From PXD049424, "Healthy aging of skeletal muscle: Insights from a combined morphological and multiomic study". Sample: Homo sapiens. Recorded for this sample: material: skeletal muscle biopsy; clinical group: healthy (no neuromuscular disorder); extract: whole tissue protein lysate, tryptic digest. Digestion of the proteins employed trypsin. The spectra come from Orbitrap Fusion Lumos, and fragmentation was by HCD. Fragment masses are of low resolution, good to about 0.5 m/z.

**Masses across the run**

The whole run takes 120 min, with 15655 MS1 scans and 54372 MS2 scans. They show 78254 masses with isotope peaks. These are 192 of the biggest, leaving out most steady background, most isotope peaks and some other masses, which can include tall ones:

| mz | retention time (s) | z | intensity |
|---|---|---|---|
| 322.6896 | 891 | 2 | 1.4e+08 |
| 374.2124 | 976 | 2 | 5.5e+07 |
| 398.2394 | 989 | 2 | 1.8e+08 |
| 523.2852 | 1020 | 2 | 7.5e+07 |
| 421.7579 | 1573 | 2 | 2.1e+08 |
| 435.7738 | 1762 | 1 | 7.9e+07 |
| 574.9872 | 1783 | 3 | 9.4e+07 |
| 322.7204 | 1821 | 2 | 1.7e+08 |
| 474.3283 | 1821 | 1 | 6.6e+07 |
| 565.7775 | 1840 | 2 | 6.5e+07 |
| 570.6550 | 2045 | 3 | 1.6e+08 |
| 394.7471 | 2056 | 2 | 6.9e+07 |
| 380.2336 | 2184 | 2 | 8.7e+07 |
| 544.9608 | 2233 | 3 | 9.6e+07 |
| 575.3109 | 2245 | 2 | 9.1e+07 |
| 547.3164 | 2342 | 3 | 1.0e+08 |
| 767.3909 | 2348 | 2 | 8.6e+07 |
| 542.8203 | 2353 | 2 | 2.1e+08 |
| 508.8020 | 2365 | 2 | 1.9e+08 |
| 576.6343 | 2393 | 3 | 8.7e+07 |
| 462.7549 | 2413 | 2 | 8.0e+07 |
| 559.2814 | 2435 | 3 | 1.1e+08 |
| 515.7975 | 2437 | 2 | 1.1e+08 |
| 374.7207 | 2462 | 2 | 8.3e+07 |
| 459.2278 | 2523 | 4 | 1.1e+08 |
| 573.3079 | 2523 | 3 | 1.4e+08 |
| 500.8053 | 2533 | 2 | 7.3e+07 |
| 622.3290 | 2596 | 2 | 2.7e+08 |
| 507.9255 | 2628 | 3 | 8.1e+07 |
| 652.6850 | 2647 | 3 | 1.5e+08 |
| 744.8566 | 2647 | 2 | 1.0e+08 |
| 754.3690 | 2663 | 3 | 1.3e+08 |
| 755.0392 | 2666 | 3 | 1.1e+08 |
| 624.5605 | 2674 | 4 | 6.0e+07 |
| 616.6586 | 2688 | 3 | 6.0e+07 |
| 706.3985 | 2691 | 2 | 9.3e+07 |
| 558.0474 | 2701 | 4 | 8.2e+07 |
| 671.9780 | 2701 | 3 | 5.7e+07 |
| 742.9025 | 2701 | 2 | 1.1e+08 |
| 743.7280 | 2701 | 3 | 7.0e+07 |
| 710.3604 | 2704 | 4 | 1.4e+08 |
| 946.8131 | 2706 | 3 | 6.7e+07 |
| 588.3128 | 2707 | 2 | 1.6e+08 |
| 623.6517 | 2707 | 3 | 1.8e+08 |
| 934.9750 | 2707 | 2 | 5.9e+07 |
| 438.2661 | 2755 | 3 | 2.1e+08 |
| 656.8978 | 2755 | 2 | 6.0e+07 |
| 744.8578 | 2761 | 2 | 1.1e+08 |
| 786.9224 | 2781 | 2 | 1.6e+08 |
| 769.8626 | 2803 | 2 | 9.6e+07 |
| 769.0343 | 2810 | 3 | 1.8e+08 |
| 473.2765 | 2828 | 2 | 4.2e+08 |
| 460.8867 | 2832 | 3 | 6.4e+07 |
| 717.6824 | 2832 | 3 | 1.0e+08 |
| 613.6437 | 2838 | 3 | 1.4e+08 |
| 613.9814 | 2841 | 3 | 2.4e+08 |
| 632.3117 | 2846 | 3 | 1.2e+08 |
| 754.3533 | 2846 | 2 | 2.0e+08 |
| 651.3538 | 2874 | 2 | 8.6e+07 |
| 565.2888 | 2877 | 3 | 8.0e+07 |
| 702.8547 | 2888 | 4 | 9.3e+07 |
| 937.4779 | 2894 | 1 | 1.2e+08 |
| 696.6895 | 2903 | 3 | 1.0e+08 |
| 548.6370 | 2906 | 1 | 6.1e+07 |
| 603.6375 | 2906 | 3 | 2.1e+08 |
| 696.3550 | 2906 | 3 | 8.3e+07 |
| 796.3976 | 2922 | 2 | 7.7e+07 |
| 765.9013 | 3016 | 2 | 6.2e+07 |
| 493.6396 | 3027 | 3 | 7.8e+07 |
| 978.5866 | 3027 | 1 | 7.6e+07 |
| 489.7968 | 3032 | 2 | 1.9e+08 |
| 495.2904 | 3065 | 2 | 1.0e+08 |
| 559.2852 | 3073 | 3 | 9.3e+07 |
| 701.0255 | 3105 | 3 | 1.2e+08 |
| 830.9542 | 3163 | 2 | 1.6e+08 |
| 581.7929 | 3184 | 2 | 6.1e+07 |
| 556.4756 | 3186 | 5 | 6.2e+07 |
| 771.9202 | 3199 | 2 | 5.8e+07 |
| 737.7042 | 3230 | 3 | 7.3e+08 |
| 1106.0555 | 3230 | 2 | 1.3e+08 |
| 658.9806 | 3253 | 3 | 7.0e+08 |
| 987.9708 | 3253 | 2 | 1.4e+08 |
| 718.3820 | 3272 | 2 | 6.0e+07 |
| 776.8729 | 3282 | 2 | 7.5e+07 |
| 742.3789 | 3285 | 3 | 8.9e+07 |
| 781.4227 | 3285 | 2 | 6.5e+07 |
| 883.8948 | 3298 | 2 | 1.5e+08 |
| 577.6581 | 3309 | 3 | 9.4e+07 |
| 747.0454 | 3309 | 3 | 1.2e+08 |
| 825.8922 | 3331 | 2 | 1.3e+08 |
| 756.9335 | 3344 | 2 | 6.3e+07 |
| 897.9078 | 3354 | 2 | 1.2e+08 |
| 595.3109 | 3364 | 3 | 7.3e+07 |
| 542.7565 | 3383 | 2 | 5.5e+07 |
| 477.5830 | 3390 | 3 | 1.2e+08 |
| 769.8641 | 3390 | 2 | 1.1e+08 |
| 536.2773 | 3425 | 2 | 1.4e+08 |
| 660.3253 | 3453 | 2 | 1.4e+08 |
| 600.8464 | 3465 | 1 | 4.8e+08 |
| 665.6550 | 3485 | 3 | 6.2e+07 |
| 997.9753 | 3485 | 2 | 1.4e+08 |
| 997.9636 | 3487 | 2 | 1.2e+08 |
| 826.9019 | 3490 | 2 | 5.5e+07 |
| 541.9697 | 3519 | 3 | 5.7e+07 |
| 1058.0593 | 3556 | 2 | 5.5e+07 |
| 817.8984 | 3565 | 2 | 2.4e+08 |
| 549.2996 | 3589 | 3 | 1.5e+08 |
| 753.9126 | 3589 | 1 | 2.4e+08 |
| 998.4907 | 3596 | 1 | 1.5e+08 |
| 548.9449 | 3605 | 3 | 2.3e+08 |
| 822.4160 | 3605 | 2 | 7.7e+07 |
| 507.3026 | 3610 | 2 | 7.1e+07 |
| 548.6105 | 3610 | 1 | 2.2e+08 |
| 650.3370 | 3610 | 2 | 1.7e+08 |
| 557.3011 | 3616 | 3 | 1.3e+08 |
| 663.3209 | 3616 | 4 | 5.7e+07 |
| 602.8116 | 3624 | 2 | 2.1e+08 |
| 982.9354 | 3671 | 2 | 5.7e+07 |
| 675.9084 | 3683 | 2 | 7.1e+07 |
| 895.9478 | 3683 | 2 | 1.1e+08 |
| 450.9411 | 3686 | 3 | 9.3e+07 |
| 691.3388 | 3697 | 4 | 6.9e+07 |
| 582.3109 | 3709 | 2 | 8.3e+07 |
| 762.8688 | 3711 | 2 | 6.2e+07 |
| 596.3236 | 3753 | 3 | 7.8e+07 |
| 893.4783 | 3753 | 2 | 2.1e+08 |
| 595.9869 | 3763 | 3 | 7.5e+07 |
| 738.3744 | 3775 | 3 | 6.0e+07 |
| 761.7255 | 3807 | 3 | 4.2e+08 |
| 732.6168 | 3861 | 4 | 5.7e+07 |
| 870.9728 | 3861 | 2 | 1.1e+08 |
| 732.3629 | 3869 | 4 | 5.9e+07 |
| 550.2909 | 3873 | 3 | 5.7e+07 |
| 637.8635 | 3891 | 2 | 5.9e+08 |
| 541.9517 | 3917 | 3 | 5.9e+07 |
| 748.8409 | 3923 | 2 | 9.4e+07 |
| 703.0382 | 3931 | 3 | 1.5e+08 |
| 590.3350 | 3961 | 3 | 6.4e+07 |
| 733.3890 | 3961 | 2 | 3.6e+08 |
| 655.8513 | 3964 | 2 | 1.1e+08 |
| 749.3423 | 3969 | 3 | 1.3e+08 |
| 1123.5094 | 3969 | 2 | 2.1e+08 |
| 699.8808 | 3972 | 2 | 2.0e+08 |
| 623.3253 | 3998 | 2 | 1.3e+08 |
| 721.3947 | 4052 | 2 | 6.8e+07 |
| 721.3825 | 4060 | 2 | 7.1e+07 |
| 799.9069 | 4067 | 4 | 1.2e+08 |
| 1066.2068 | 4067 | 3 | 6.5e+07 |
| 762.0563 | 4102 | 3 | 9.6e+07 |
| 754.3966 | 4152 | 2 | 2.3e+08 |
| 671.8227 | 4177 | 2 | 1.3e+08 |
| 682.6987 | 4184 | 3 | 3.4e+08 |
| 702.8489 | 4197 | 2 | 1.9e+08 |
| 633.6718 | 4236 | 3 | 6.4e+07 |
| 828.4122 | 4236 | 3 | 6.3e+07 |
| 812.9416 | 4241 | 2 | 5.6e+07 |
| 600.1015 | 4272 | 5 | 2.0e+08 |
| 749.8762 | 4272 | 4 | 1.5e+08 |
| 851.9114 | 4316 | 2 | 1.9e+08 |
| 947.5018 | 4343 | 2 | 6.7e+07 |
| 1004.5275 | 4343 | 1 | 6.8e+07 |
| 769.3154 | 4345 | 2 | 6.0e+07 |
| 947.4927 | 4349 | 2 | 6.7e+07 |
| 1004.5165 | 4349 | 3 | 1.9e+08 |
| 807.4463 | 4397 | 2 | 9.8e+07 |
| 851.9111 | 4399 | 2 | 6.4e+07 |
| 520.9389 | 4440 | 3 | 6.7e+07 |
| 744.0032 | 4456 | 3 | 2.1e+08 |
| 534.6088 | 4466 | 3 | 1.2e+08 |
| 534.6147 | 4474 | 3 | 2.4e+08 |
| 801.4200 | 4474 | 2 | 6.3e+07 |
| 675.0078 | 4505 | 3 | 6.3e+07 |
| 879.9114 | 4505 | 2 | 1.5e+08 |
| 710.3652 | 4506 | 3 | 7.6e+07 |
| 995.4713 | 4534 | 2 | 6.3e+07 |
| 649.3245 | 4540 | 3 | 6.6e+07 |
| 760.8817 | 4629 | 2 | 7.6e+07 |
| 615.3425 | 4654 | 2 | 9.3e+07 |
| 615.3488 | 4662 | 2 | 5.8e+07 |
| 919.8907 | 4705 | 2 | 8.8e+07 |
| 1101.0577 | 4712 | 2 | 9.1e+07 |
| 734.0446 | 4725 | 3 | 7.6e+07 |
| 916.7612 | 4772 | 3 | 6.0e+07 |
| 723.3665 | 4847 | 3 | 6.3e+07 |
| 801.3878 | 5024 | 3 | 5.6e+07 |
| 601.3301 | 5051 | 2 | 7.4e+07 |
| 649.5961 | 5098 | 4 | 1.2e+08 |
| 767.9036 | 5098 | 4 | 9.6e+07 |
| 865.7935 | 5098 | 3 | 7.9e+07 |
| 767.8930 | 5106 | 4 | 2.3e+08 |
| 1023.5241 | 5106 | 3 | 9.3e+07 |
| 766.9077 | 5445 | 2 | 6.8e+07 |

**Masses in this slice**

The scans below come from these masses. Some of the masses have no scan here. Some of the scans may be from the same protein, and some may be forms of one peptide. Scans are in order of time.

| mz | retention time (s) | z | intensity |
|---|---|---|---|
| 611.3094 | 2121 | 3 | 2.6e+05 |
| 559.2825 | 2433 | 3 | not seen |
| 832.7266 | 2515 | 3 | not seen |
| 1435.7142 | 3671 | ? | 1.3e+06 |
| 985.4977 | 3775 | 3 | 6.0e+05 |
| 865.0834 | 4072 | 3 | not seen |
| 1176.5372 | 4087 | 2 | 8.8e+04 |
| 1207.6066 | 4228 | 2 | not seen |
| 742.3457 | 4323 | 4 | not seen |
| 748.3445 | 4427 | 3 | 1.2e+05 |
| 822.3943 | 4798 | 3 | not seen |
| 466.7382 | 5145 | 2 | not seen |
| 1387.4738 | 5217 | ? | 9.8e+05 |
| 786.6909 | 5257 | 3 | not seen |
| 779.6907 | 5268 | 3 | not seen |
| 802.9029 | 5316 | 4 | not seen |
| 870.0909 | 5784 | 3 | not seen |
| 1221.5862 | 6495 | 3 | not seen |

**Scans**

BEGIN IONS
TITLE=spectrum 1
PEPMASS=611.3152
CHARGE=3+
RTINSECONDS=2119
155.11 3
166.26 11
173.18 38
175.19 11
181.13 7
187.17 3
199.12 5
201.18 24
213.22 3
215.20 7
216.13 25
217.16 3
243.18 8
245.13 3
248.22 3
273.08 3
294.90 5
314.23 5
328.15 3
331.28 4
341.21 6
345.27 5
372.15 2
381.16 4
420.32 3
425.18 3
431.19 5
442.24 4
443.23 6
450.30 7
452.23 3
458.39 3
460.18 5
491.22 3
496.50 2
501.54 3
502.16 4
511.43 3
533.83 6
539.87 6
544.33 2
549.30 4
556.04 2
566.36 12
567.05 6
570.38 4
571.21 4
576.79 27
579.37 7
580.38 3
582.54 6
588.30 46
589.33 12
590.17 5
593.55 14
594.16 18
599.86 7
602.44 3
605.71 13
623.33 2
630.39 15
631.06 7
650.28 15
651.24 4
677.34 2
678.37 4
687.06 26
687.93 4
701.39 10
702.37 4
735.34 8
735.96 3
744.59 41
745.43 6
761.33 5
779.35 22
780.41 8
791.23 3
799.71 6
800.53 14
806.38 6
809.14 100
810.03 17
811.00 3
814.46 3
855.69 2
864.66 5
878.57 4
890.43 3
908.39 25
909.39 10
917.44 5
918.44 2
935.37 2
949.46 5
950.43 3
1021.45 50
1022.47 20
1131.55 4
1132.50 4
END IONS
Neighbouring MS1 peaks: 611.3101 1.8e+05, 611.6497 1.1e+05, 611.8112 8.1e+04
Candidates:
#1 SQEDLKEQLAMVERR: secure
Annotated peaks:
  809.14 y13²⁺
  744.59 y12²⁺
  173.18 b3²⁺
  687.06 b12²⁺ or y11²⁺
  216.13 b2
  630.39 y10²⁺
  605.71 precursor-H2O³⁺
  566.36 y9²⁺
  166.26 y2²⁺
  175.19 y1
  701.39 b6
  761.33 y6
  345.27 b3
  702.37 b6 isotope
  331.28 y2
  1131.55 y9
  1132.50 y9 isotope

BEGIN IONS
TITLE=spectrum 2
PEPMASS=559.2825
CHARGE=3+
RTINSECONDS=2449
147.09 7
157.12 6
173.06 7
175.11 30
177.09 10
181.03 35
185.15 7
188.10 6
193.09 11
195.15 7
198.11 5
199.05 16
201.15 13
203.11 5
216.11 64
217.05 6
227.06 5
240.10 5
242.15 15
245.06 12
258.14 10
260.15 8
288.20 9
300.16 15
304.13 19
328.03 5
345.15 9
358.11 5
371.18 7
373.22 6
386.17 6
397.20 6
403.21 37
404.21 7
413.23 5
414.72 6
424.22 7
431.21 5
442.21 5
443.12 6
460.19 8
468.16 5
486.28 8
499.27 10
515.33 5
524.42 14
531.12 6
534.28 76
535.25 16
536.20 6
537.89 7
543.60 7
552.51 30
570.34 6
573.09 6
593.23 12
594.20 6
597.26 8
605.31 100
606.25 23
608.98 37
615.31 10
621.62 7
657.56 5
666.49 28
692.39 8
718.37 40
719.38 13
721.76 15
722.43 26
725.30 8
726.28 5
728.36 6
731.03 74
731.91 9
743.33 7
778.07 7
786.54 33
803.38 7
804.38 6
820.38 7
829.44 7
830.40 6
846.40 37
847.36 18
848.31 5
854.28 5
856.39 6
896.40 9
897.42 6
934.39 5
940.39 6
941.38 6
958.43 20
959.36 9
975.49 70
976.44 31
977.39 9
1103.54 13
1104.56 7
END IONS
Relative to scan 1, this peptide measures about 156.10 Da lighter. Shared peaks include that scan's b2, b3 and y1. Moved by the same mass, divided by the ion's charge: that scan's y6 to 605.31 (y5 here), y9 to 975.49 (y8 here), y10²⁺ to 552.51 (y9²⁺ here), y12²⁺ to 666.49 (y11²⁺ here), y13²⁺ to 731.03 (y12²⁺ here).
Candidates:
#1 SQEDLKEQLAMVER: secure
Annotated peaks:
  605.31 y5
  534.28 y4
  731.03 y12²⁺
  975.49 y8
  216.11 b2
  718.37 y6
  608.98 y10²⁺
  846.40 y7
  403.21 y3
  976.44 y8 isotope
  552.51 y9²⁺
  175.11 y1
  666.49 y11²⁺
  606.25 y5 isotope
  958.43 b8
  304.13 y2
  847.36 y7 isotope
  535.25 y4 isotope
  199.05 b2-NH3
  719.38 y6 isotope
  1103.54 y9
  345.15 b3
  959.36 b8 isotope
  460.19 b4
  829.44 y7-NH3
  404.21 y3 isotope
  1104.56 y9 isotope
  443.12 b4-NH3
  188.10 a2
  157.12 y1-H2O
  386.17 y3-NH3
  940.39 b8-H2O
  442.21 b4-H2O
  198.11 b2-H2O

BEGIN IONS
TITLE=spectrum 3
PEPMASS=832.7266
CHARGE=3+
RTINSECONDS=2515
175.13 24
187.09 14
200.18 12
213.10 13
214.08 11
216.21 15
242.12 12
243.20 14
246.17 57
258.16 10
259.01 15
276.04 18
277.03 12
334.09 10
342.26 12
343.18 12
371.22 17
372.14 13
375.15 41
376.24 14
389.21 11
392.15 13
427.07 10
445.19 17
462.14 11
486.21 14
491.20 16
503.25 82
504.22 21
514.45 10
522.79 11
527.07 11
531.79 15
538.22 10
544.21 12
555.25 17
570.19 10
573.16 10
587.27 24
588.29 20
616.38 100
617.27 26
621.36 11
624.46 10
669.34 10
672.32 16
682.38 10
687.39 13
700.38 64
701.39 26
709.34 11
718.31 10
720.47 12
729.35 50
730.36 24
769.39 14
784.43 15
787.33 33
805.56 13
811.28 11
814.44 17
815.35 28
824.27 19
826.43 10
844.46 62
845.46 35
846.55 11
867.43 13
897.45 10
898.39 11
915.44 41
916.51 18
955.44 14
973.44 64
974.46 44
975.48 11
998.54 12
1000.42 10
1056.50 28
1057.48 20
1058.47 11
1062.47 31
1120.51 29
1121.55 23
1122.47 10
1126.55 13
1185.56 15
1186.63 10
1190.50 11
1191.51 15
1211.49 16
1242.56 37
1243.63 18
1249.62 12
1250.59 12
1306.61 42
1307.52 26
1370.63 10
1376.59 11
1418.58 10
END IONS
Candidates:
#1 KLETDISQM(ox)QGEM(ox)EDILQEAR: secure
Annotated peaks:
  616.38 y5
  503.25 y4
  700.38 b6
  973.44 y8
  844.46 y7
  246.17 y2
  729.35 y6
  974.46 y8 isotope
  1306.61 y11
  915.44 b8
  375.15 y3
  845.46 y7 isotope
  787.33 b7
  1062.47 b9
  1120.51 y9
  701.39 b6 isotope
  1307.52 y11 isotope
  617.27 y5 isotope
  587.27 b5
  175.13 y1
  730.36 y6 isotope
  1121.55 y9 isotope
  504.22 y4 isotope
  916.51 b8 isotope
  371.22 b3
  531.79 b9²⁺
  376.24 y3 isotope
  769.39 b7-H2O
  955.44 y16²⁺ or y8-H2O
  486.21 y4-NH3
  242.12 b2
  1249.62 y10
  1250.59 y10 isotope
  1190.50 b10
  1376.59 b12
  898.39 b8-NH3
  718.31 y12²⁺
  624.46 b11²⁺
  682.38 b6-H2O
  826.43 y7-H2O
  897.45 b8-H2O

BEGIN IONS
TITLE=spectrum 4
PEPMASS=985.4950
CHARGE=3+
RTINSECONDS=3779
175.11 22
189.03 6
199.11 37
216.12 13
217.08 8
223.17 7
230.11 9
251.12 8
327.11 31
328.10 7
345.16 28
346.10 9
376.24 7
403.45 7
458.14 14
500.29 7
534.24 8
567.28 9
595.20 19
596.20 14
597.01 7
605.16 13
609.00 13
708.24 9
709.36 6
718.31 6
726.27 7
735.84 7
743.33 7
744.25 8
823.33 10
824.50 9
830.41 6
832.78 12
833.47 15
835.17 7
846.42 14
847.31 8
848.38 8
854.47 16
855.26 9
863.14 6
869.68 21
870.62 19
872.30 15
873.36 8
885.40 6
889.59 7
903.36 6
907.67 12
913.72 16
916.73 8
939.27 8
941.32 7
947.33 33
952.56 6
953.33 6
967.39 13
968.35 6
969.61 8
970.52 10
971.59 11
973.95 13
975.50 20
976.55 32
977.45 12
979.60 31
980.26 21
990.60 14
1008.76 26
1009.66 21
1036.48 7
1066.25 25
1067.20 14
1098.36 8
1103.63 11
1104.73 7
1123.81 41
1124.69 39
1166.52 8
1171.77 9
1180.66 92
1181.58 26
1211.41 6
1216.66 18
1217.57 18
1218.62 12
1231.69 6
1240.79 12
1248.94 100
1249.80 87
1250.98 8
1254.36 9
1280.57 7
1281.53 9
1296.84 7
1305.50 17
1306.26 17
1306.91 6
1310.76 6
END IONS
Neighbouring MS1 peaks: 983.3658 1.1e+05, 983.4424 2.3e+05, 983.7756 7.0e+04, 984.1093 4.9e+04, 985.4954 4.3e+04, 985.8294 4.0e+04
Compared with scan 2, this peptide measures about 1278.64 Da heavier. The peaks in common include that scan's y1, y4, y5, y6, y7, y8, y9 and y10²⁺.
Candidates:
#1 DTQIHLDDALRSQ(deam)EDLKEQLAMVER: favoured
#2 DTQIHLDDALRSQEDLKEQLAMVER with an M+1 precursor: outside chance
Annotated peaks (best match):
  1248.94 y21²⁺
  1180.66 y20²⁺
  1123.81 y19²⁺
  199.11 b2-H2O
  947.33 y24³⁺
  979.60 precursor-H2O³⁺
  327.11 b3-H2O
  345.16 b3
  175.11 y1
  975.50 y8
  595.20 b5
  1216.66 y10
  913.72 y23³⁺
  990.60 b17²⁺
  846.42 y7
  458.14 b4
  973.95 y16²⁺
  605.16 y5
  609.00 y10²⁺
  1103.63 y9
  823.33 b7
  1171.77 y20-H2O²⁺
  708.24 b6
  567.28 a5
  847.31 y7 isotope
  534.24 y4
  1104.73 y9 isotope
  718.31 y6
  189.03 a2

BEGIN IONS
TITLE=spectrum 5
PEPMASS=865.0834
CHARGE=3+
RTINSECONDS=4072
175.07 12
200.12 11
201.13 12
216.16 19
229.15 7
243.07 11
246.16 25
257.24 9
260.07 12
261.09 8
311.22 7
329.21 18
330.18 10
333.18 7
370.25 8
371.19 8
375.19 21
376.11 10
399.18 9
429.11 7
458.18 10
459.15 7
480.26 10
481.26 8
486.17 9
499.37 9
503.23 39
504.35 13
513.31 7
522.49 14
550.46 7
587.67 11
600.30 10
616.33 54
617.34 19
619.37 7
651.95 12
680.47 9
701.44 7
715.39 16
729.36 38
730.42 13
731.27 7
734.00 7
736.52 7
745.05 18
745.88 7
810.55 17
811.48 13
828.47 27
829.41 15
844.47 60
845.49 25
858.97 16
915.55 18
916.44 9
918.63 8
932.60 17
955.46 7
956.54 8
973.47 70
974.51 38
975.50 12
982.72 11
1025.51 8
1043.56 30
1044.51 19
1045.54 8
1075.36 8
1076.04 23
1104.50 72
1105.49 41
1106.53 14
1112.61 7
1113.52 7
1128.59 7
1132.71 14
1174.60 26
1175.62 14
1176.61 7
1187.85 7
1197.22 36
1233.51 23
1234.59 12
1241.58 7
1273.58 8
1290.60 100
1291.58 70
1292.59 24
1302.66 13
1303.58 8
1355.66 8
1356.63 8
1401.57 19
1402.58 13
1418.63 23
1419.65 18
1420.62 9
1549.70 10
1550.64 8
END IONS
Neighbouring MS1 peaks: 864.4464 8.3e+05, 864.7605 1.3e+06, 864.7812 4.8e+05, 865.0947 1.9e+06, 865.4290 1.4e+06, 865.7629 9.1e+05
Candidates:
#1 KKLETDISQMQGEMEDILQEAR with an M+1 precursor: favoured
#2 KKLETDISQMQGEMEDILQ(deam)EAR: outside chance
Annotated peaks (best match):
  1290.60 y11
  1104.50 y9
  1291.58 y11 isotope
  973.47 y8
  844.47 y7
  616.33 y5
  1105.49 y9 isotope
  503.23 y4
  974.51 y8 isotope
  729.36 y6
  1043.56 b9
  828.47 b7
  1174.60 b10
  845.49 y7 isotope
  246.16 y2
  1418.63 y12
  1233.51 y10
  375.19 y3
  1044.51 b9 isotope
  617.34 y5 isotope
  1401.57 y12-NH3
  745.05 b13²⁺
  1419.65 y12 isotope
  915.55 b8
  932.60 b16²⁺
  810.55 b14²⁺ or b7-H2O
  715.39 b6
  858.97 precursor-H2O³⁺
  829.41 b7 isotope
  1175.62 b10 isotope
  522.49 b9²⁺
  1302.66 b11
  504.35 y4 isotope
  730.42 y6 isotope
  1402.58 y12-NH3 isotope
  1234.59 y10 isotope
  175.07 y1
  651.95 b11²⁺
  600.30 b5
  1549.70 y13
  458.18 b8²⁺
  257.24 b2
  486.17 y4-NH3
  680.47 b12²⁺
  916.44 b8 isotope
  499.37 b4
  1303.58 b11 isotope
  1273.58 y11-NH3
  370.25 b3
  1550.64 y13 isotope
  1025.51 b9-H2O
  956.54 y8-NH3
  955.46 y8-H2O

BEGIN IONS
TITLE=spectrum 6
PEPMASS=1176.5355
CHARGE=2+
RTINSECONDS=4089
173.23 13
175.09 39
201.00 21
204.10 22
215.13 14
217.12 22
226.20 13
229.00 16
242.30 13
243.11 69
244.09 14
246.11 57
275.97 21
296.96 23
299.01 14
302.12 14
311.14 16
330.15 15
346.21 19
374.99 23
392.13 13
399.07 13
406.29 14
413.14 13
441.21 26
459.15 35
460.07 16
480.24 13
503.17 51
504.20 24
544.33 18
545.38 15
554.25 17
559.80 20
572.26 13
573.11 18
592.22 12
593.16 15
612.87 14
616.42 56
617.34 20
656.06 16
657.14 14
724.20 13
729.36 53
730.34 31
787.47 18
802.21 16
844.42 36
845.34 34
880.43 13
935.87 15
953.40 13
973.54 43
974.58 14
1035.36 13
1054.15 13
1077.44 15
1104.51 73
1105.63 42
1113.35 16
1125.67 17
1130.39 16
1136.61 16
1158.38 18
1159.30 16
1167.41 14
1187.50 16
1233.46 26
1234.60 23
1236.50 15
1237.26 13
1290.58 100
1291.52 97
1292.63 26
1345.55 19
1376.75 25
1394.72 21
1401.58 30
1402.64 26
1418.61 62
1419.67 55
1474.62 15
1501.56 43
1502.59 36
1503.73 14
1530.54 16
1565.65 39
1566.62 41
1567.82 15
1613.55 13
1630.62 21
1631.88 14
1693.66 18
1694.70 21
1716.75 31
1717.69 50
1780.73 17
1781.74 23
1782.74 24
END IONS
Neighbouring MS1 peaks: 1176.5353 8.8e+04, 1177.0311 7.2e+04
Against scan 3, this peptide measures about 144.10 Da lighter. Recurring here: that scan's y1, y2, y4, y5, y6, y7 and y8.
Candidates:
#1 LETDISQM(ox)QGEMEDILQEAR: secure
Annotated peaks:
  1290.58 y11
  1291.52 y11 isotope
  1104.51 y9
  243.11 b2
  1418.61 y12
  246.11 y2
  616.42 y5
  1419.67 y12 isotope
  729.36 y6
  503.17 y4
  973.54 y8
  1105.63 y9 isotope
  1566.62 y13 isotope
  1565.65 y13
  175.09 y1
  844.42 y7
  459.15 b4
  730.34 y6 isotope
  1401.58 y12-NH3
  1402.64 y12-NH3 isotope
  441.21 b4-H2O
  1233.46 y10
  1781.74 y15 isotope
  1234.60 y10 isotope
  1694.70 y14 isotope
  617.34 y5 isotope
  1693.66 y14
  544.33 a5
  787.47 b7
  1780.73 y15
  554.25 b5-H2O
  215.13 a2
  974.58 y8 isotope
  1167.41 precursor-H2O²⁺
  572.26 b5

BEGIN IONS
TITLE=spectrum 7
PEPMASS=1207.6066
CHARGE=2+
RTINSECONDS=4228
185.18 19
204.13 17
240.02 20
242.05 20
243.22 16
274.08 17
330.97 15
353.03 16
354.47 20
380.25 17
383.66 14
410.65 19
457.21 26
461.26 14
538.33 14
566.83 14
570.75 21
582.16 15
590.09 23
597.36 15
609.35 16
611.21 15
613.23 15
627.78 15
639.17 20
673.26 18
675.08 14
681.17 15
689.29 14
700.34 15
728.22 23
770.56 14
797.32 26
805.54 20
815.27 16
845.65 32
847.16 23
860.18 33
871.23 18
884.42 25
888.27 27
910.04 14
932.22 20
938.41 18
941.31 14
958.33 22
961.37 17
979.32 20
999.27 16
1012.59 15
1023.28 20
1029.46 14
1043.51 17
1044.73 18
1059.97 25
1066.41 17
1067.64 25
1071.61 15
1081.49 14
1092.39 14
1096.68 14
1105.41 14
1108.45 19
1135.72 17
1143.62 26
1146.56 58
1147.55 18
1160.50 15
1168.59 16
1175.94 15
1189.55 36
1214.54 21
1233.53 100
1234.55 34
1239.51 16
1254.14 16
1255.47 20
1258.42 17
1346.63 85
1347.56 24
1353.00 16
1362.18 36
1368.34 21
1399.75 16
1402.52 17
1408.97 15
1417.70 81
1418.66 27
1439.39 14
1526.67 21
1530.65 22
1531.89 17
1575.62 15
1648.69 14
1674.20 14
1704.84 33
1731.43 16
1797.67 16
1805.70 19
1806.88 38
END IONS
Candidates:
#1 NAPSPAATSSIAISGMIADEVQQR: secure
Annotated peaks:
  1233.53 y11
  1346.63 y12
  1417.70 y13
  1146.56 y10
  1234.55 y11 isotope
  1704.84 y16
  1418.66 y13 isotope
  797.32 b9
  884.42 b10
  1347.56 y12 isotope
  958.33 y8
  1530.65 y14
  1147.55 y10 isotope
  353.03 b4-NH3
  609.35 b7
  538.33 b6

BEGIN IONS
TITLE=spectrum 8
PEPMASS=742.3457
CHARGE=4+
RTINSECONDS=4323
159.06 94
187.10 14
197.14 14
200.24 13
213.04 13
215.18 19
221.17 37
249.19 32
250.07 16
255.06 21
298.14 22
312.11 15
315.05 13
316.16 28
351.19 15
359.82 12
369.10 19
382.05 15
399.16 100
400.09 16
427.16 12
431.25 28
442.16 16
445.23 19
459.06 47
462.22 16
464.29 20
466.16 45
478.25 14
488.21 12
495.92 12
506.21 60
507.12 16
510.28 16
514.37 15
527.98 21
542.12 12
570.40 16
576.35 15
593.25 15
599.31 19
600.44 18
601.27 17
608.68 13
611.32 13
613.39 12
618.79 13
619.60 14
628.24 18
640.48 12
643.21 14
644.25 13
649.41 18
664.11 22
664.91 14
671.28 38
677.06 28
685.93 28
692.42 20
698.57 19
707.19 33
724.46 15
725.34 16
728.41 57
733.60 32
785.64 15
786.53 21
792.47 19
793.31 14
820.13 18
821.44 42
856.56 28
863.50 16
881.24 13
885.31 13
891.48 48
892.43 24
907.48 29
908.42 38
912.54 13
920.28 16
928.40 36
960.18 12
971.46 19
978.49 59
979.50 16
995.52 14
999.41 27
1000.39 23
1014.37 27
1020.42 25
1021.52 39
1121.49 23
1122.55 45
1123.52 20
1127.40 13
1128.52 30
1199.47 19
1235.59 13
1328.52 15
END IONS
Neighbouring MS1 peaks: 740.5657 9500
Candidates:
#1 QLDHEKSELQTSLEEAEASLEHEEGK: outside chance
#2 QVEQEKC(cam)E(-h2o)LQAALEEAEASLEHEEGK: outside chance
#3 QVE(-h2o)QEKC(cam)ELQAALEEAEASLEHEEGK: outside chance
#4 QVE(-h2o)QEKC(cam)EIQAALEEAEASLEHEEGK: outside chance
Annotated peaks (best match):
  728.41 y6
  928.40 y8
  1128.52 y10
  316.16 y3-NH3
  999.41 y9
  1199.47 y11
  445.23 y4-NH3
  599.31 y5
  820.13 b14²⁺
  462.22 y4
  920.28 b16²⁺
  1328.52 y12
  312.11 b5²⁺
  187.10 y2-NH3

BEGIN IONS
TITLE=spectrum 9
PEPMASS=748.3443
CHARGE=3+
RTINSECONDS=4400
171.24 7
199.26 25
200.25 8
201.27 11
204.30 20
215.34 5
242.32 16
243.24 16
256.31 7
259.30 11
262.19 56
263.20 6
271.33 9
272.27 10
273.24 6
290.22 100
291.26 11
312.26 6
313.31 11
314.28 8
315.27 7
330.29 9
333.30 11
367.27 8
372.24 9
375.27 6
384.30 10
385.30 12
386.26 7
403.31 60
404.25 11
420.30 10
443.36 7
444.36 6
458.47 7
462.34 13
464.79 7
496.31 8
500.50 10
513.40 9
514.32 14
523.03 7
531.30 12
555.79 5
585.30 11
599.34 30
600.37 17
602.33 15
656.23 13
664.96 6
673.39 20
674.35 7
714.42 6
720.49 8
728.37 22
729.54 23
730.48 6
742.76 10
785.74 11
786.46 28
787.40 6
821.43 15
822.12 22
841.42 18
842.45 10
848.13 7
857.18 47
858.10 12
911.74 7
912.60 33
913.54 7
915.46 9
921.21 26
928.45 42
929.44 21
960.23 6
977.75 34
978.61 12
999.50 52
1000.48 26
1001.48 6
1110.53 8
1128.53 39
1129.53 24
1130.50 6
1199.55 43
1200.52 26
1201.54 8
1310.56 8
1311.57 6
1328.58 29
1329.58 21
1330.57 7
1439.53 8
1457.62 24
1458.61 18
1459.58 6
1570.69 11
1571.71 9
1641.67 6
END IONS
Candidates:
#1 C(cam)ELQAALEEAEASLEHEEGK: uncertain
#2 C(cam)EIQAALEEAEASLEHEEGK: uncertain
The I/L forms fit the peaks equally well.
Annotated peaks (best match):
  290.22 b2
  403.31 b3
  262.19 a2
  999.50 y9
  857.18 y16²⁺
  1199.55 y11
  928.45 y8
  1128.53 y10
  977.75 y18²⁺
  599.34 y5
  1328.58 y12
  786.46 b7
  1000.48 y9 isotope
  1200.52 y11 isotope
  921.21 y17²⁺
  1457.62 y13
  1129.53 y10 isotope
  729.54 y13²⁺
  728.37 y6
  1329.58 y12 isotope
  929.44 y8 isotope
  673.39 b6
  204.30 y2
  1458.61 y13 isotope
  841.42 y7
  821.43 y15²⁺
  602.33 b5
  462.34 y4
  531.30 b4
  404.25 b3 isotope
  1570.69 y14
  585.30 b5-NH3
  333.30 y3
  742.76 precursor-H2O³⁺
  500.50 y9²⁺
  842.45 y7 isotope
  915.46 b8
  1571.71 y14 isotope
  1110.53 y10-H2O
  1310.56 y12-H2O
  720.49 y13-H2O²⁺
  674.35 b6 isotope
  464.79 y8²⁺
  848.13 y16-H2O²⁺
  787.40 b7 isotope
  664.96 y12²⁺
  375.27 a3
  1641.67 y15
  555.79 y10-H2O²⁺

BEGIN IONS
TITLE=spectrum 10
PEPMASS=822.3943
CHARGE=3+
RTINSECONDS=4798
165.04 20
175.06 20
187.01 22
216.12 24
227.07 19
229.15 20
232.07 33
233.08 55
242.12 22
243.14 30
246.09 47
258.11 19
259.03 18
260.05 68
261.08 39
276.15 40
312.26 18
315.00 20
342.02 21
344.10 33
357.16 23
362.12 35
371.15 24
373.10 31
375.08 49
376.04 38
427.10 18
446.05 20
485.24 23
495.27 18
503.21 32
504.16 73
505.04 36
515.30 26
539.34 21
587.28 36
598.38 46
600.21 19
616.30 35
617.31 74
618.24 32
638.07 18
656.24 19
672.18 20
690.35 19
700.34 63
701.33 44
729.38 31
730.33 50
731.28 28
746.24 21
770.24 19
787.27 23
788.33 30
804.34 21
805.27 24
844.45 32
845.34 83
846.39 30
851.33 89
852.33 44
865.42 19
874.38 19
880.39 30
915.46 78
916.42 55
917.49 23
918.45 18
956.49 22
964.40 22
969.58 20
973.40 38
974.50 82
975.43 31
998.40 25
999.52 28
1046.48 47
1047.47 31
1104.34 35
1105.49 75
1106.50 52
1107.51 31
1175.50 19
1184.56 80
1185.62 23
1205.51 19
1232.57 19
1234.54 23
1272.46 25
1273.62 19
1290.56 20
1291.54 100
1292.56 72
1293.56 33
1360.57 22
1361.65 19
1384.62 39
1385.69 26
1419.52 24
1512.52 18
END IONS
Against scan 3, the neutral mass is about 31.00 Da lighter. Recurring here: scan 3's b3, b5, b6, b7, b8, y1, y2 and y3.
Candidates:
#1 KLETDISQMQGEMEDILQ(deam)EAR: favoured
#2 KLETDISQMQGEMEDILQEAR with an M+1 precursor: outside chance
A deamidated peptide is hard to tell from a heavier isotope of the unmodified one.
Annotated peaks (best match):
  1291.54 y11
  845.34 y7
  974.50 y8
  915.46 b8
  1105.49 y9
  617.31 y5
  504.16 y4
  1292.56 y11 isotope
  700.34 b6
  916.42 b8 isotope
  1106.50 y9 isotope
  730.33 y6
  375.08 y3
  1046.48 b9
  246.09 y2
  587.28 b5
  616.30 b11²⁺
  618.24 y5 isotope
  975.43 y8 isotope
  1047.47 b9 isotope
  846.39 y7 isotope
  731.28 y6 isotope
  1419.52 y12
  371.15 b3
  787.27 b7
  1234.54 y10
  357.16 y3-H2O
  242.12 b2
  1360.57 b12
  956.49 y8-H2O
  746.24 b13²⁺
  175.06 y1
  874.38 y15-H2O²⁺
  1361.65 b12 isotope
  600.21 y5-NH3

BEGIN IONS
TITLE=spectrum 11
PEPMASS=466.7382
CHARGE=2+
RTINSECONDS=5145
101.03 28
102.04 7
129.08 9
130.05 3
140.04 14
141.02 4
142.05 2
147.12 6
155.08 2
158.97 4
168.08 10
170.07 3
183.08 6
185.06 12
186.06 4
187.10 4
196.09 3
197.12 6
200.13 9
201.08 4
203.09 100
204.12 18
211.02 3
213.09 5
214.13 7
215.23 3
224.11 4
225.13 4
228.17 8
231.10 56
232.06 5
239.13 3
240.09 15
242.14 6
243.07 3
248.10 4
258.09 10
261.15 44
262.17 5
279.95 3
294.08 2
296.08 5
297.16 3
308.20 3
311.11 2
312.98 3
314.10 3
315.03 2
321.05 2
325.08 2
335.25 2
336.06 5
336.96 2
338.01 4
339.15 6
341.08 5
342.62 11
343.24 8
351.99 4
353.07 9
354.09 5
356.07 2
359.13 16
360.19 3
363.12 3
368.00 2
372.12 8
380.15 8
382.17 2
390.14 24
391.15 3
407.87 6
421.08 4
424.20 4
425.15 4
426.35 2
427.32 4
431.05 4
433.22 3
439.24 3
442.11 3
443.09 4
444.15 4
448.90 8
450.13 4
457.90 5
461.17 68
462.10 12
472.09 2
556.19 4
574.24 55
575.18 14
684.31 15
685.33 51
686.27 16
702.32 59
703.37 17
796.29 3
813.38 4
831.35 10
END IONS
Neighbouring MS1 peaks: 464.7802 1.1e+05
Candidates:
#1 TEQIAEGGK: secure
Annotated peaks:
  203.09 a2
  461.17 y5
  702.32 y7
  231.10 b2 or y5²⁺
  574.24 y6
  685.33 y7-NH3
  261.15 y3
  390.14 y4
  204.12 y2
  703.37 y7 isotope
  359.13 b3
  686.27 y7-NH3 isotope
  684.31 y7-H2O
  575.18 y6 isotope
  462.10 y5 isotope
  342.62 y7-H2O²⁺
  831.35 y8
  129.08 y1-H2O
  372.12 y4-H2O
  147.12 y1
  341.08 b3-H2O
  213.09 b2-H2O
  813.38 y8-H2O
  360.19 b3 isotope
  391.15 y4 isotope
  472.09 b4

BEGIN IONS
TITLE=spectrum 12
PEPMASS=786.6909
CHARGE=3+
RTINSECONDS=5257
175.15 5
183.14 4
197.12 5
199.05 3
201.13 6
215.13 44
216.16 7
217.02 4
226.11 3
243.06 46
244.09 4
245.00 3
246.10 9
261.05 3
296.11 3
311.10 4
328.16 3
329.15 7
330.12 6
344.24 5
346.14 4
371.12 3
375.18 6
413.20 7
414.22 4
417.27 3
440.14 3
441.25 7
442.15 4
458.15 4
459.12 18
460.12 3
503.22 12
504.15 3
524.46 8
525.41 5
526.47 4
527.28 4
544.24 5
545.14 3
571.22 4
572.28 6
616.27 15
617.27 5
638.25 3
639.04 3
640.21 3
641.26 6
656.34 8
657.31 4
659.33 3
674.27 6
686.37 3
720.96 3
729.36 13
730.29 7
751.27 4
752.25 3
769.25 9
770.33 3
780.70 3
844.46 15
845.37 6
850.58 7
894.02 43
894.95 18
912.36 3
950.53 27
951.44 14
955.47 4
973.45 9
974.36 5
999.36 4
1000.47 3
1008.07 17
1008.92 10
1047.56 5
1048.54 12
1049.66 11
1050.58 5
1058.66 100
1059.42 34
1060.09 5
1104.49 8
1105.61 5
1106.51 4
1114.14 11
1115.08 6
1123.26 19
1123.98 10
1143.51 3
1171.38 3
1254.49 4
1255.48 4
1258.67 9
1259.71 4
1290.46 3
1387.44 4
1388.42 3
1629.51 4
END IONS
Against scan 6, this peptide measures about 5.99 Da heavier. The peaks in common include scan 6's y1, y2, y4, y5, y6, y7, y8 and y9.
Candidates:
#1 LETDISQMQGEMEDILQEAR with a sodium ion in place of a proton (+21.982 Da) (unlocalised): probable
Annotated peaks:
  1058.66 y18²⁺
  243.06 b2
  215.13 a2
  894.02 y15²⁺
  950.53 y16²⁺
  1123.26 y19²⁺
  459.12 b4
  1008.07 y17²⁺
  844.46 y7
  616.27 y5
  729.36 y6
  503.22 y4
  1114.14 y19-H2O²⁺
  246.10 y2
  769.25 b7-H2O
  973.45 y8
  1104.49 y9
  730.29 y6 isotope
  375.18 y3
  641.26 b6-H2O
  572.28 b5
  845.37 y7 isotope
  974.36 y8 isotope
  1105.61 y9 isotope
  617.27 y5 isotope
  344.24 b3
  175.15 y1
  1629.51 b14
  1254.49 b11
  955.47 y8-H2O
  659.33 b6
  460.12 b4 isotope
  504.15 y4 isotope
  720.96 y12²⁺

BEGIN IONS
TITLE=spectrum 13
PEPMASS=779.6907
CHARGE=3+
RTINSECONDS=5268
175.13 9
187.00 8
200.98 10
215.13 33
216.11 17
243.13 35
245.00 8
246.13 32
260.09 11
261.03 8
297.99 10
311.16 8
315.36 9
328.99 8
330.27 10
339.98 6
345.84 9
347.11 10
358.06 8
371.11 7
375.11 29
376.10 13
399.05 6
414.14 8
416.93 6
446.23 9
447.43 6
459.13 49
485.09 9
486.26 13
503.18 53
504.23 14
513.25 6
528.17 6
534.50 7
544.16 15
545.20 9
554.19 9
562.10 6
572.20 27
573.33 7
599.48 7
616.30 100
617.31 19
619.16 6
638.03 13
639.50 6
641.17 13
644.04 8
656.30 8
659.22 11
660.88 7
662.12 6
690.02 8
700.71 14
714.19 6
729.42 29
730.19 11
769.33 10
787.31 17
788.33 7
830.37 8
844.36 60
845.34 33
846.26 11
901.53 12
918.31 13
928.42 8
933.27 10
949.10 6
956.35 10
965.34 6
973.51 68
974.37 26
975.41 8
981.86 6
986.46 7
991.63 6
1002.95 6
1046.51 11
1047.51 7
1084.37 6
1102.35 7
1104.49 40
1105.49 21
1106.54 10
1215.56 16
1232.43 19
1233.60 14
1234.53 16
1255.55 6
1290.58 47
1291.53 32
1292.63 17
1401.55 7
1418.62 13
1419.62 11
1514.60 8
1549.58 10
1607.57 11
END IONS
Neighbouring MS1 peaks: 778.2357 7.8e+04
Candidates:
#1 LETDISQMQGEMEDILQEAR with an M+1 precursor: favoured
#2 LETDISQMQ(deam)GEMEDILQEAR: outside chance
Annotated peaks (best match):
  616.30 y5
  973.51 y8
  844.36 y7
  503.18 y4
  459.13 b4
  1290.58 y11
  1104.49 y9
  243.13 b2
  215.13 a2
  845.34 y7 isotope
  246.13 y2
  1291.53 y11 isotope
  729.42 y6
  375.11 y3
  572.20 b5
  974.37 y8 isotope
  1105.49 y9 isotope
  1232.43 b11
  787.31 b7
  1215.56 y10-H2O or b11-NH3
  504.23 y4 isotope
  918.31 b8
  1418.62 y12
  486.26 y4-NH3
  641.17 b6-H2O
  1419.62 y12 isotope
  1607.57 b14
  1046.51 b9
  659.22 b6
  769.33 b7-H2O
  1549.58 y13
  330.27 b6²⁺
  175.13 y1
  554.19 b5-H2O
  830.37 y14-H2O²⁺
  788.33 b7 isotope
  1401.55 y12-NH3
  573.33 b5 isotope

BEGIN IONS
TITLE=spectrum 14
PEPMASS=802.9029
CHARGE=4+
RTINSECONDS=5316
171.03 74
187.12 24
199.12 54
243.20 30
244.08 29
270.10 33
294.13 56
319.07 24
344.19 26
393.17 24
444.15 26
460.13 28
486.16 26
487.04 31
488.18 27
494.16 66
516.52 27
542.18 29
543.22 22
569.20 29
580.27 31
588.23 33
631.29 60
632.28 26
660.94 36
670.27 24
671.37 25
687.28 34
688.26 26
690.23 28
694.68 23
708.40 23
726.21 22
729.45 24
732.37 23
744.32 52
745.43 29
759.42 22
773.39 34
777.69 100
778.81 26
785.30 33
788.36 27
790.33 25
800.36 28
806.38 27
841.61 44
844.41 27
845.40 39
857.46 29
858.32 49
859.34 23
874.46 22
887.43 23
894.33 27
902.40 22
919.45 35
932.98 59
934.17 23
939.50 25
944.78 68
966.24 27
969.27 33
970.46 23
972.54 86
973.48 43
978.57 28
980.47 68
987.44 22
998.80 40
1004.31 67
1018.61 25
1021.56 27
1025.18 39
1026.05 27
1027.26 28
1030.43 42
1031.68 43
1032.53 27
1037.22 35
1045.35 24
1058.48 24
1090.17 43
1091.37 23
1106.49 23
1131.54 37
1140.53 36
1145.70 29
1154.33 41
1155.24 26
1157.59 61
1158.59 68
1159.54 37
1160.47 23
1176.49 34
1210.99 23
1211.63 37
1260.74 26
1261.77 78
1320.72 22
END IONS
Candidates:
#1 TPAGNFVTLEEGKGDLEEYGQDLLHTVFK with an M+1 precursor: uncertain
#2 TPAGNFVTLEEGKGDLEEYGQ(deam)DLLHTVFK: outside chance
A deamidated peptide is hard to tell from a heavier isotope of the unmodified one.
Annotated peaks (best match):
  972.54 y8
  171.03 a2
  944.78 b18²⁺
  494.16 y4
  1157.59 y10
  631.29 y5
  294.13 y2
  199.12 b2
  744.32 y6
  973.48 y8 isotope
  1030.43 b10
  1154.33 y20²⁺
  1025.18 y18²⁺
  660.94 y11²⁺
  1176.49 b22²⁺
  687.28 b7
  588.23 b6
  270.10 b3
  857.46 y7
  745.43 y6 isotope
  806.38 b16-H2O²⁺
  788.36 b8
  632.28 y5 isotope
  393.17 y3
  670.27 b7-NH3
  1320.72 y11

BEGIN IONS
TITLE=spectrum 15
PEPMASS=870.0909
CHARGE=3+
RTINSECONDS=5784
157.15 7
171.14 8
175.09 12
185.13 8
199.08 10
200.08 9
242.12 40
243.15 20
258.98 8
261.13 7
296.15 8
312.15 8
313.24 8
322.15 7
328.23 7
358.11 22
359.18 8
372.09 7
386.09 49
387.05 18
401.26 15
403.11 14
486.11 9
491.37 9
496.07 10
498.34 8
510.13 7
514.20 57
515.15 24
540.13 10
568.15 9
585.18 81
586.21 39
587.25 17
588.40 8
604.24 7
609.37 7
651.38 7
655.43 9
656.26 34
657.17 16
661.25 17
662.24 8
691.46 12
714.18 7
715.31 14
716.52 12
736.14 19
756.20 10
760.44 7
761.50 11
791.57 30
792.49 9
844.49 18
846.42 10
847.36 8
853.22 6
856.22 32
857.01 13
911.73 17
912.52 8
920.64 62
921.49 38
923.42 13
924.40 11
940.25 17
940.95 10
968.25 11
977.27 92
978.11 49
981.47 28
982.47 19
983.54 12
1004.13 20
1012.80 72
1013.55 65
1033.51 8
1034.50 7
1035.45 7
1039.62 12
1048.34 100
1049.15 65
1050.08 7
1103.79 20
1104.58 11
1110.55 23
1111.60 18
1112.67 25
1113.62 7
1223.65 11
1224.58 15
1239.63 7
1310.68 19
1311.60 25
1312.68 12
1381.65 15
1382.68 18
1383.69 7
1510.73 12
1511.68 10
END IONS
Candidates:
#1 C(cam)ELQ(-nh3)AALEEAEASLEHEEGKILR: outside chance
#2 C(cam)EIQ(-nh3)AALEEAEASLEHEEGKILR: outside chance
The I/L forms fit the peaks equally well.
Annotated peaks (best match):
  1048.34 y19²⁺
  977.27 y17²⁺
  585.18 b5
  1012.80 y18²⁺
  920.64 y16²⁺
  514.20 b4
  586.21 b5 isotope
  656.26 b6
  856.22 y15²⁺
  791.57 y14²⁺
  981.47 y8
  515.15 b4 isotope
  1110.55 y9
  1103.79 y20²⁺
  1310.68 y11
  736.14 y20³⁺
  982.47 y8 isotope
  844.49 y7
  1111.60 y9 isotope
  657.17 b6 isotope
  1381.65 y12
  1224.58 y22²⁺
  401.26 y3
  403.11 b3
  715.31 y6
  691.46 y12²⁺
  1510.73 y13
  175.09 y1
  1223.65 y10
  1511.68 y13 isotope
  756.20 y13²⁺
  496.07 b4-H2O
  491.37 y8²⁺
  486.11 a4
  568.15 b5-NH3
  157.15 y1-H2O

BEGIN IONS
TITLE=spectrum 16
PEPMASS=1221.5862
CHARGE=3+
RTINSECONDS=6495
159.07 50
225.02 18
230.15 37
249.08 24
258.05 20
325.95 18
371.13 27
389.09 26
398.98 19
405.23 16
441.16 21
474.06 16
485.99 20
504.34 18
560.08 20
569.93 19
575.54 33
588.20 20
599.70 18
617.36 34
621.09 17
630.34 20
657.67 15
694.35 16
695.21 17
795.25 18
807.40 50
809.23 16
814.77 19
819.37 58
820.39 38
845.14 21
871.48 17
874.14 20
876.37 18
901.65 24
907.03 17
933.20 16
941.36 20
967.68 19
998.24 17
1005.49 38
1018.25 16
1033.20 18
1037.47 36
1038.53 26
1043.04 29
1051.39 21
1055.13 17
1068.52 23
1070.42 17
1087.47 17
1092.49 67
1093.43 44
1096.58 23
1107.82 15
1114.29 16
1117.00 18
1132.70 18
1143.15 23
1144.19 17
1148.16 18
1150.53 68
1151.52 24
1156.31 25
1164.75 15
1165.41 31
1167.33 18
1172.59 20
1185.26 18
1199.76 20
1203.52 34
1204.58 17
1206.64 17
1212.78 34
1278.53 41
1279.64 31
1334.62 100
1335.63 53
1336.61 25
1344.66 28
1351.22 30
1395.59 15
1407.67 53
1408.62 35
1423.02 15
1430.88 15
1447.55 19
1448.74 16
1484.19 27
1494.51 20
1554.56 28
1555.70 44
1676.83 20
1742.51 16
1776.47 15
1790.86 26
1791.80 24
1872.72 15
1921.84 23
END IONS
Candidates:
#1 IENISHLTELQEFWMNDNLLESWSDLDELK with an M+1 precursor: probable
Annotated peaks:
  1334.62 y11
  1150.53 b10
  1092.49 y9
  819.37 y7
  1407.67 b12
  1335.63 y11 isotope
  159.07 imm(W)
  807.40 b7
  1093.43 y9 isotope
  1278.53 b11
  1005.49 y8
  820.39 y7 isotope
  1037.47 b9
  1408.62 b12 isotope
  1203.52 y10-H2O
  617.36 y5
  1279.64 b11 isotope
  1038.53 b9 isotope
  389.09 y3
  1790.86 y15
  1791.80 y15 isotope
  1151.52 b10 isotope
  1921.84 y16
  1676.83 y14
  1447.55 y12
  225.02 b2-H2O
  504.34 y4
  1204.58 y10-H2O isotope
  694.35 b6
  1448.74 y12 isotope
  1164.75 b19²⁺
  1107.82 b18²⁺

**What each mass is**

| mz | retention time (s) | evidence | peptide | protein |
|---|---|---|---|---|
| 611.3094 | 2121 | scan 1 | SQEDLKEQLAMVERR | MYH2 (or a close relative) |
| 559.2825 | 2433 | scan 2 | SQEDLKEQLAMVER | MYH2 (or a close relative) |
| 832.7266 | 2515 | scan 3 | KLETDISQM(ox)QGEM(ox)EDILQEAR | MYH2 |
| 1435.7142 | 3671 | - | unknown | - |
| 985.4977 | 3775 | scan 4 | DTQIHLDDALRSQ(deam)EDLKEQLAMVER (uncertain) | MYH2 (or a close relative), if the peptide is right |
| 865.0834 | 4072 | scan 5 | KKLETDISQMQGEMEDILQEAR with an M+1 precursor (modification uncertain) | MYH2 |
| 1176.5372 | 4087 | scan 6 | LETDISQM(ox)QGEMEDILQEAR | MYH2 |
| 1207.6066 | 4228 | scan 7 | NAPSPAATSSIAISGMIADEVQQR | L2HGDH |
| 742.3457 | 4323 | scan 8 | QLDHEKSELQTSLEEAEASLEHEEGK (only a guess) | MYH4, if the peptide is right |
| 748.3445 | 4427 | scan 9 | C(cam)ELQAALEEAEASLEHEEGK (I or L uncertain) | MYH2 (or a close relative) |
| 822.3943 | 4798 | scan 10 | KLETDISQMQGEMEDILQ(deam)EAR (uncertain) | MYH2 |
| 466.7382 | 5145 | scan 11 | TEQIAEGGK | MYH2 (or a close relative) |
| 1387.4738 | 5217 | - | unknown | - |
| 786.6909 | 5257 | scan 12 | LETDISQMQGEMEDILQEAR and a sodium ion in place of a proton (+21.982 Da), position not fixed by the fragments | MYH2 |
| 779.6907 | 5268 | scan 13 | LETDISQMQGEMEDILQEAR with an M+1 precursor (modification uncertain) | MYH2 |
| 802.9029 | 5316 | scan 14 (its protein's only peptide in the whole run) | TPAGNFVTLEEGKGDLEEYGQDLLHTVFK with an M+1 precursor (only a guess) | NAMPT, if the peptide is right (rests on one peptide) |
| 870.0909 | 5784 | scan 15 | C(cam)ELQ(-nh3)AALEEAEASLEHEEGKILR (only a guess) | MYH2 (or a close relative), if the peptide is right |
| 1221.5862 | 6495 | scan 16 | IENISHLTELQEFWMNDNLLESWSDLDELK with an M+1 precursor | PPP1R7 |

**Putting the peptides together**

- Scans 1, 2, 3, 5, 6, 9, 10, 11, 12 and 13: 7 peptides of Myosin-2 (MYH2, Q9UKX2). These scans cover residues 1519-1527, 1544-1563, 1669-1683 and 1734-1755 of its 1941 residues. 4 of the peptides could also come from a close relative. Scans 4 and 15 may belong here too.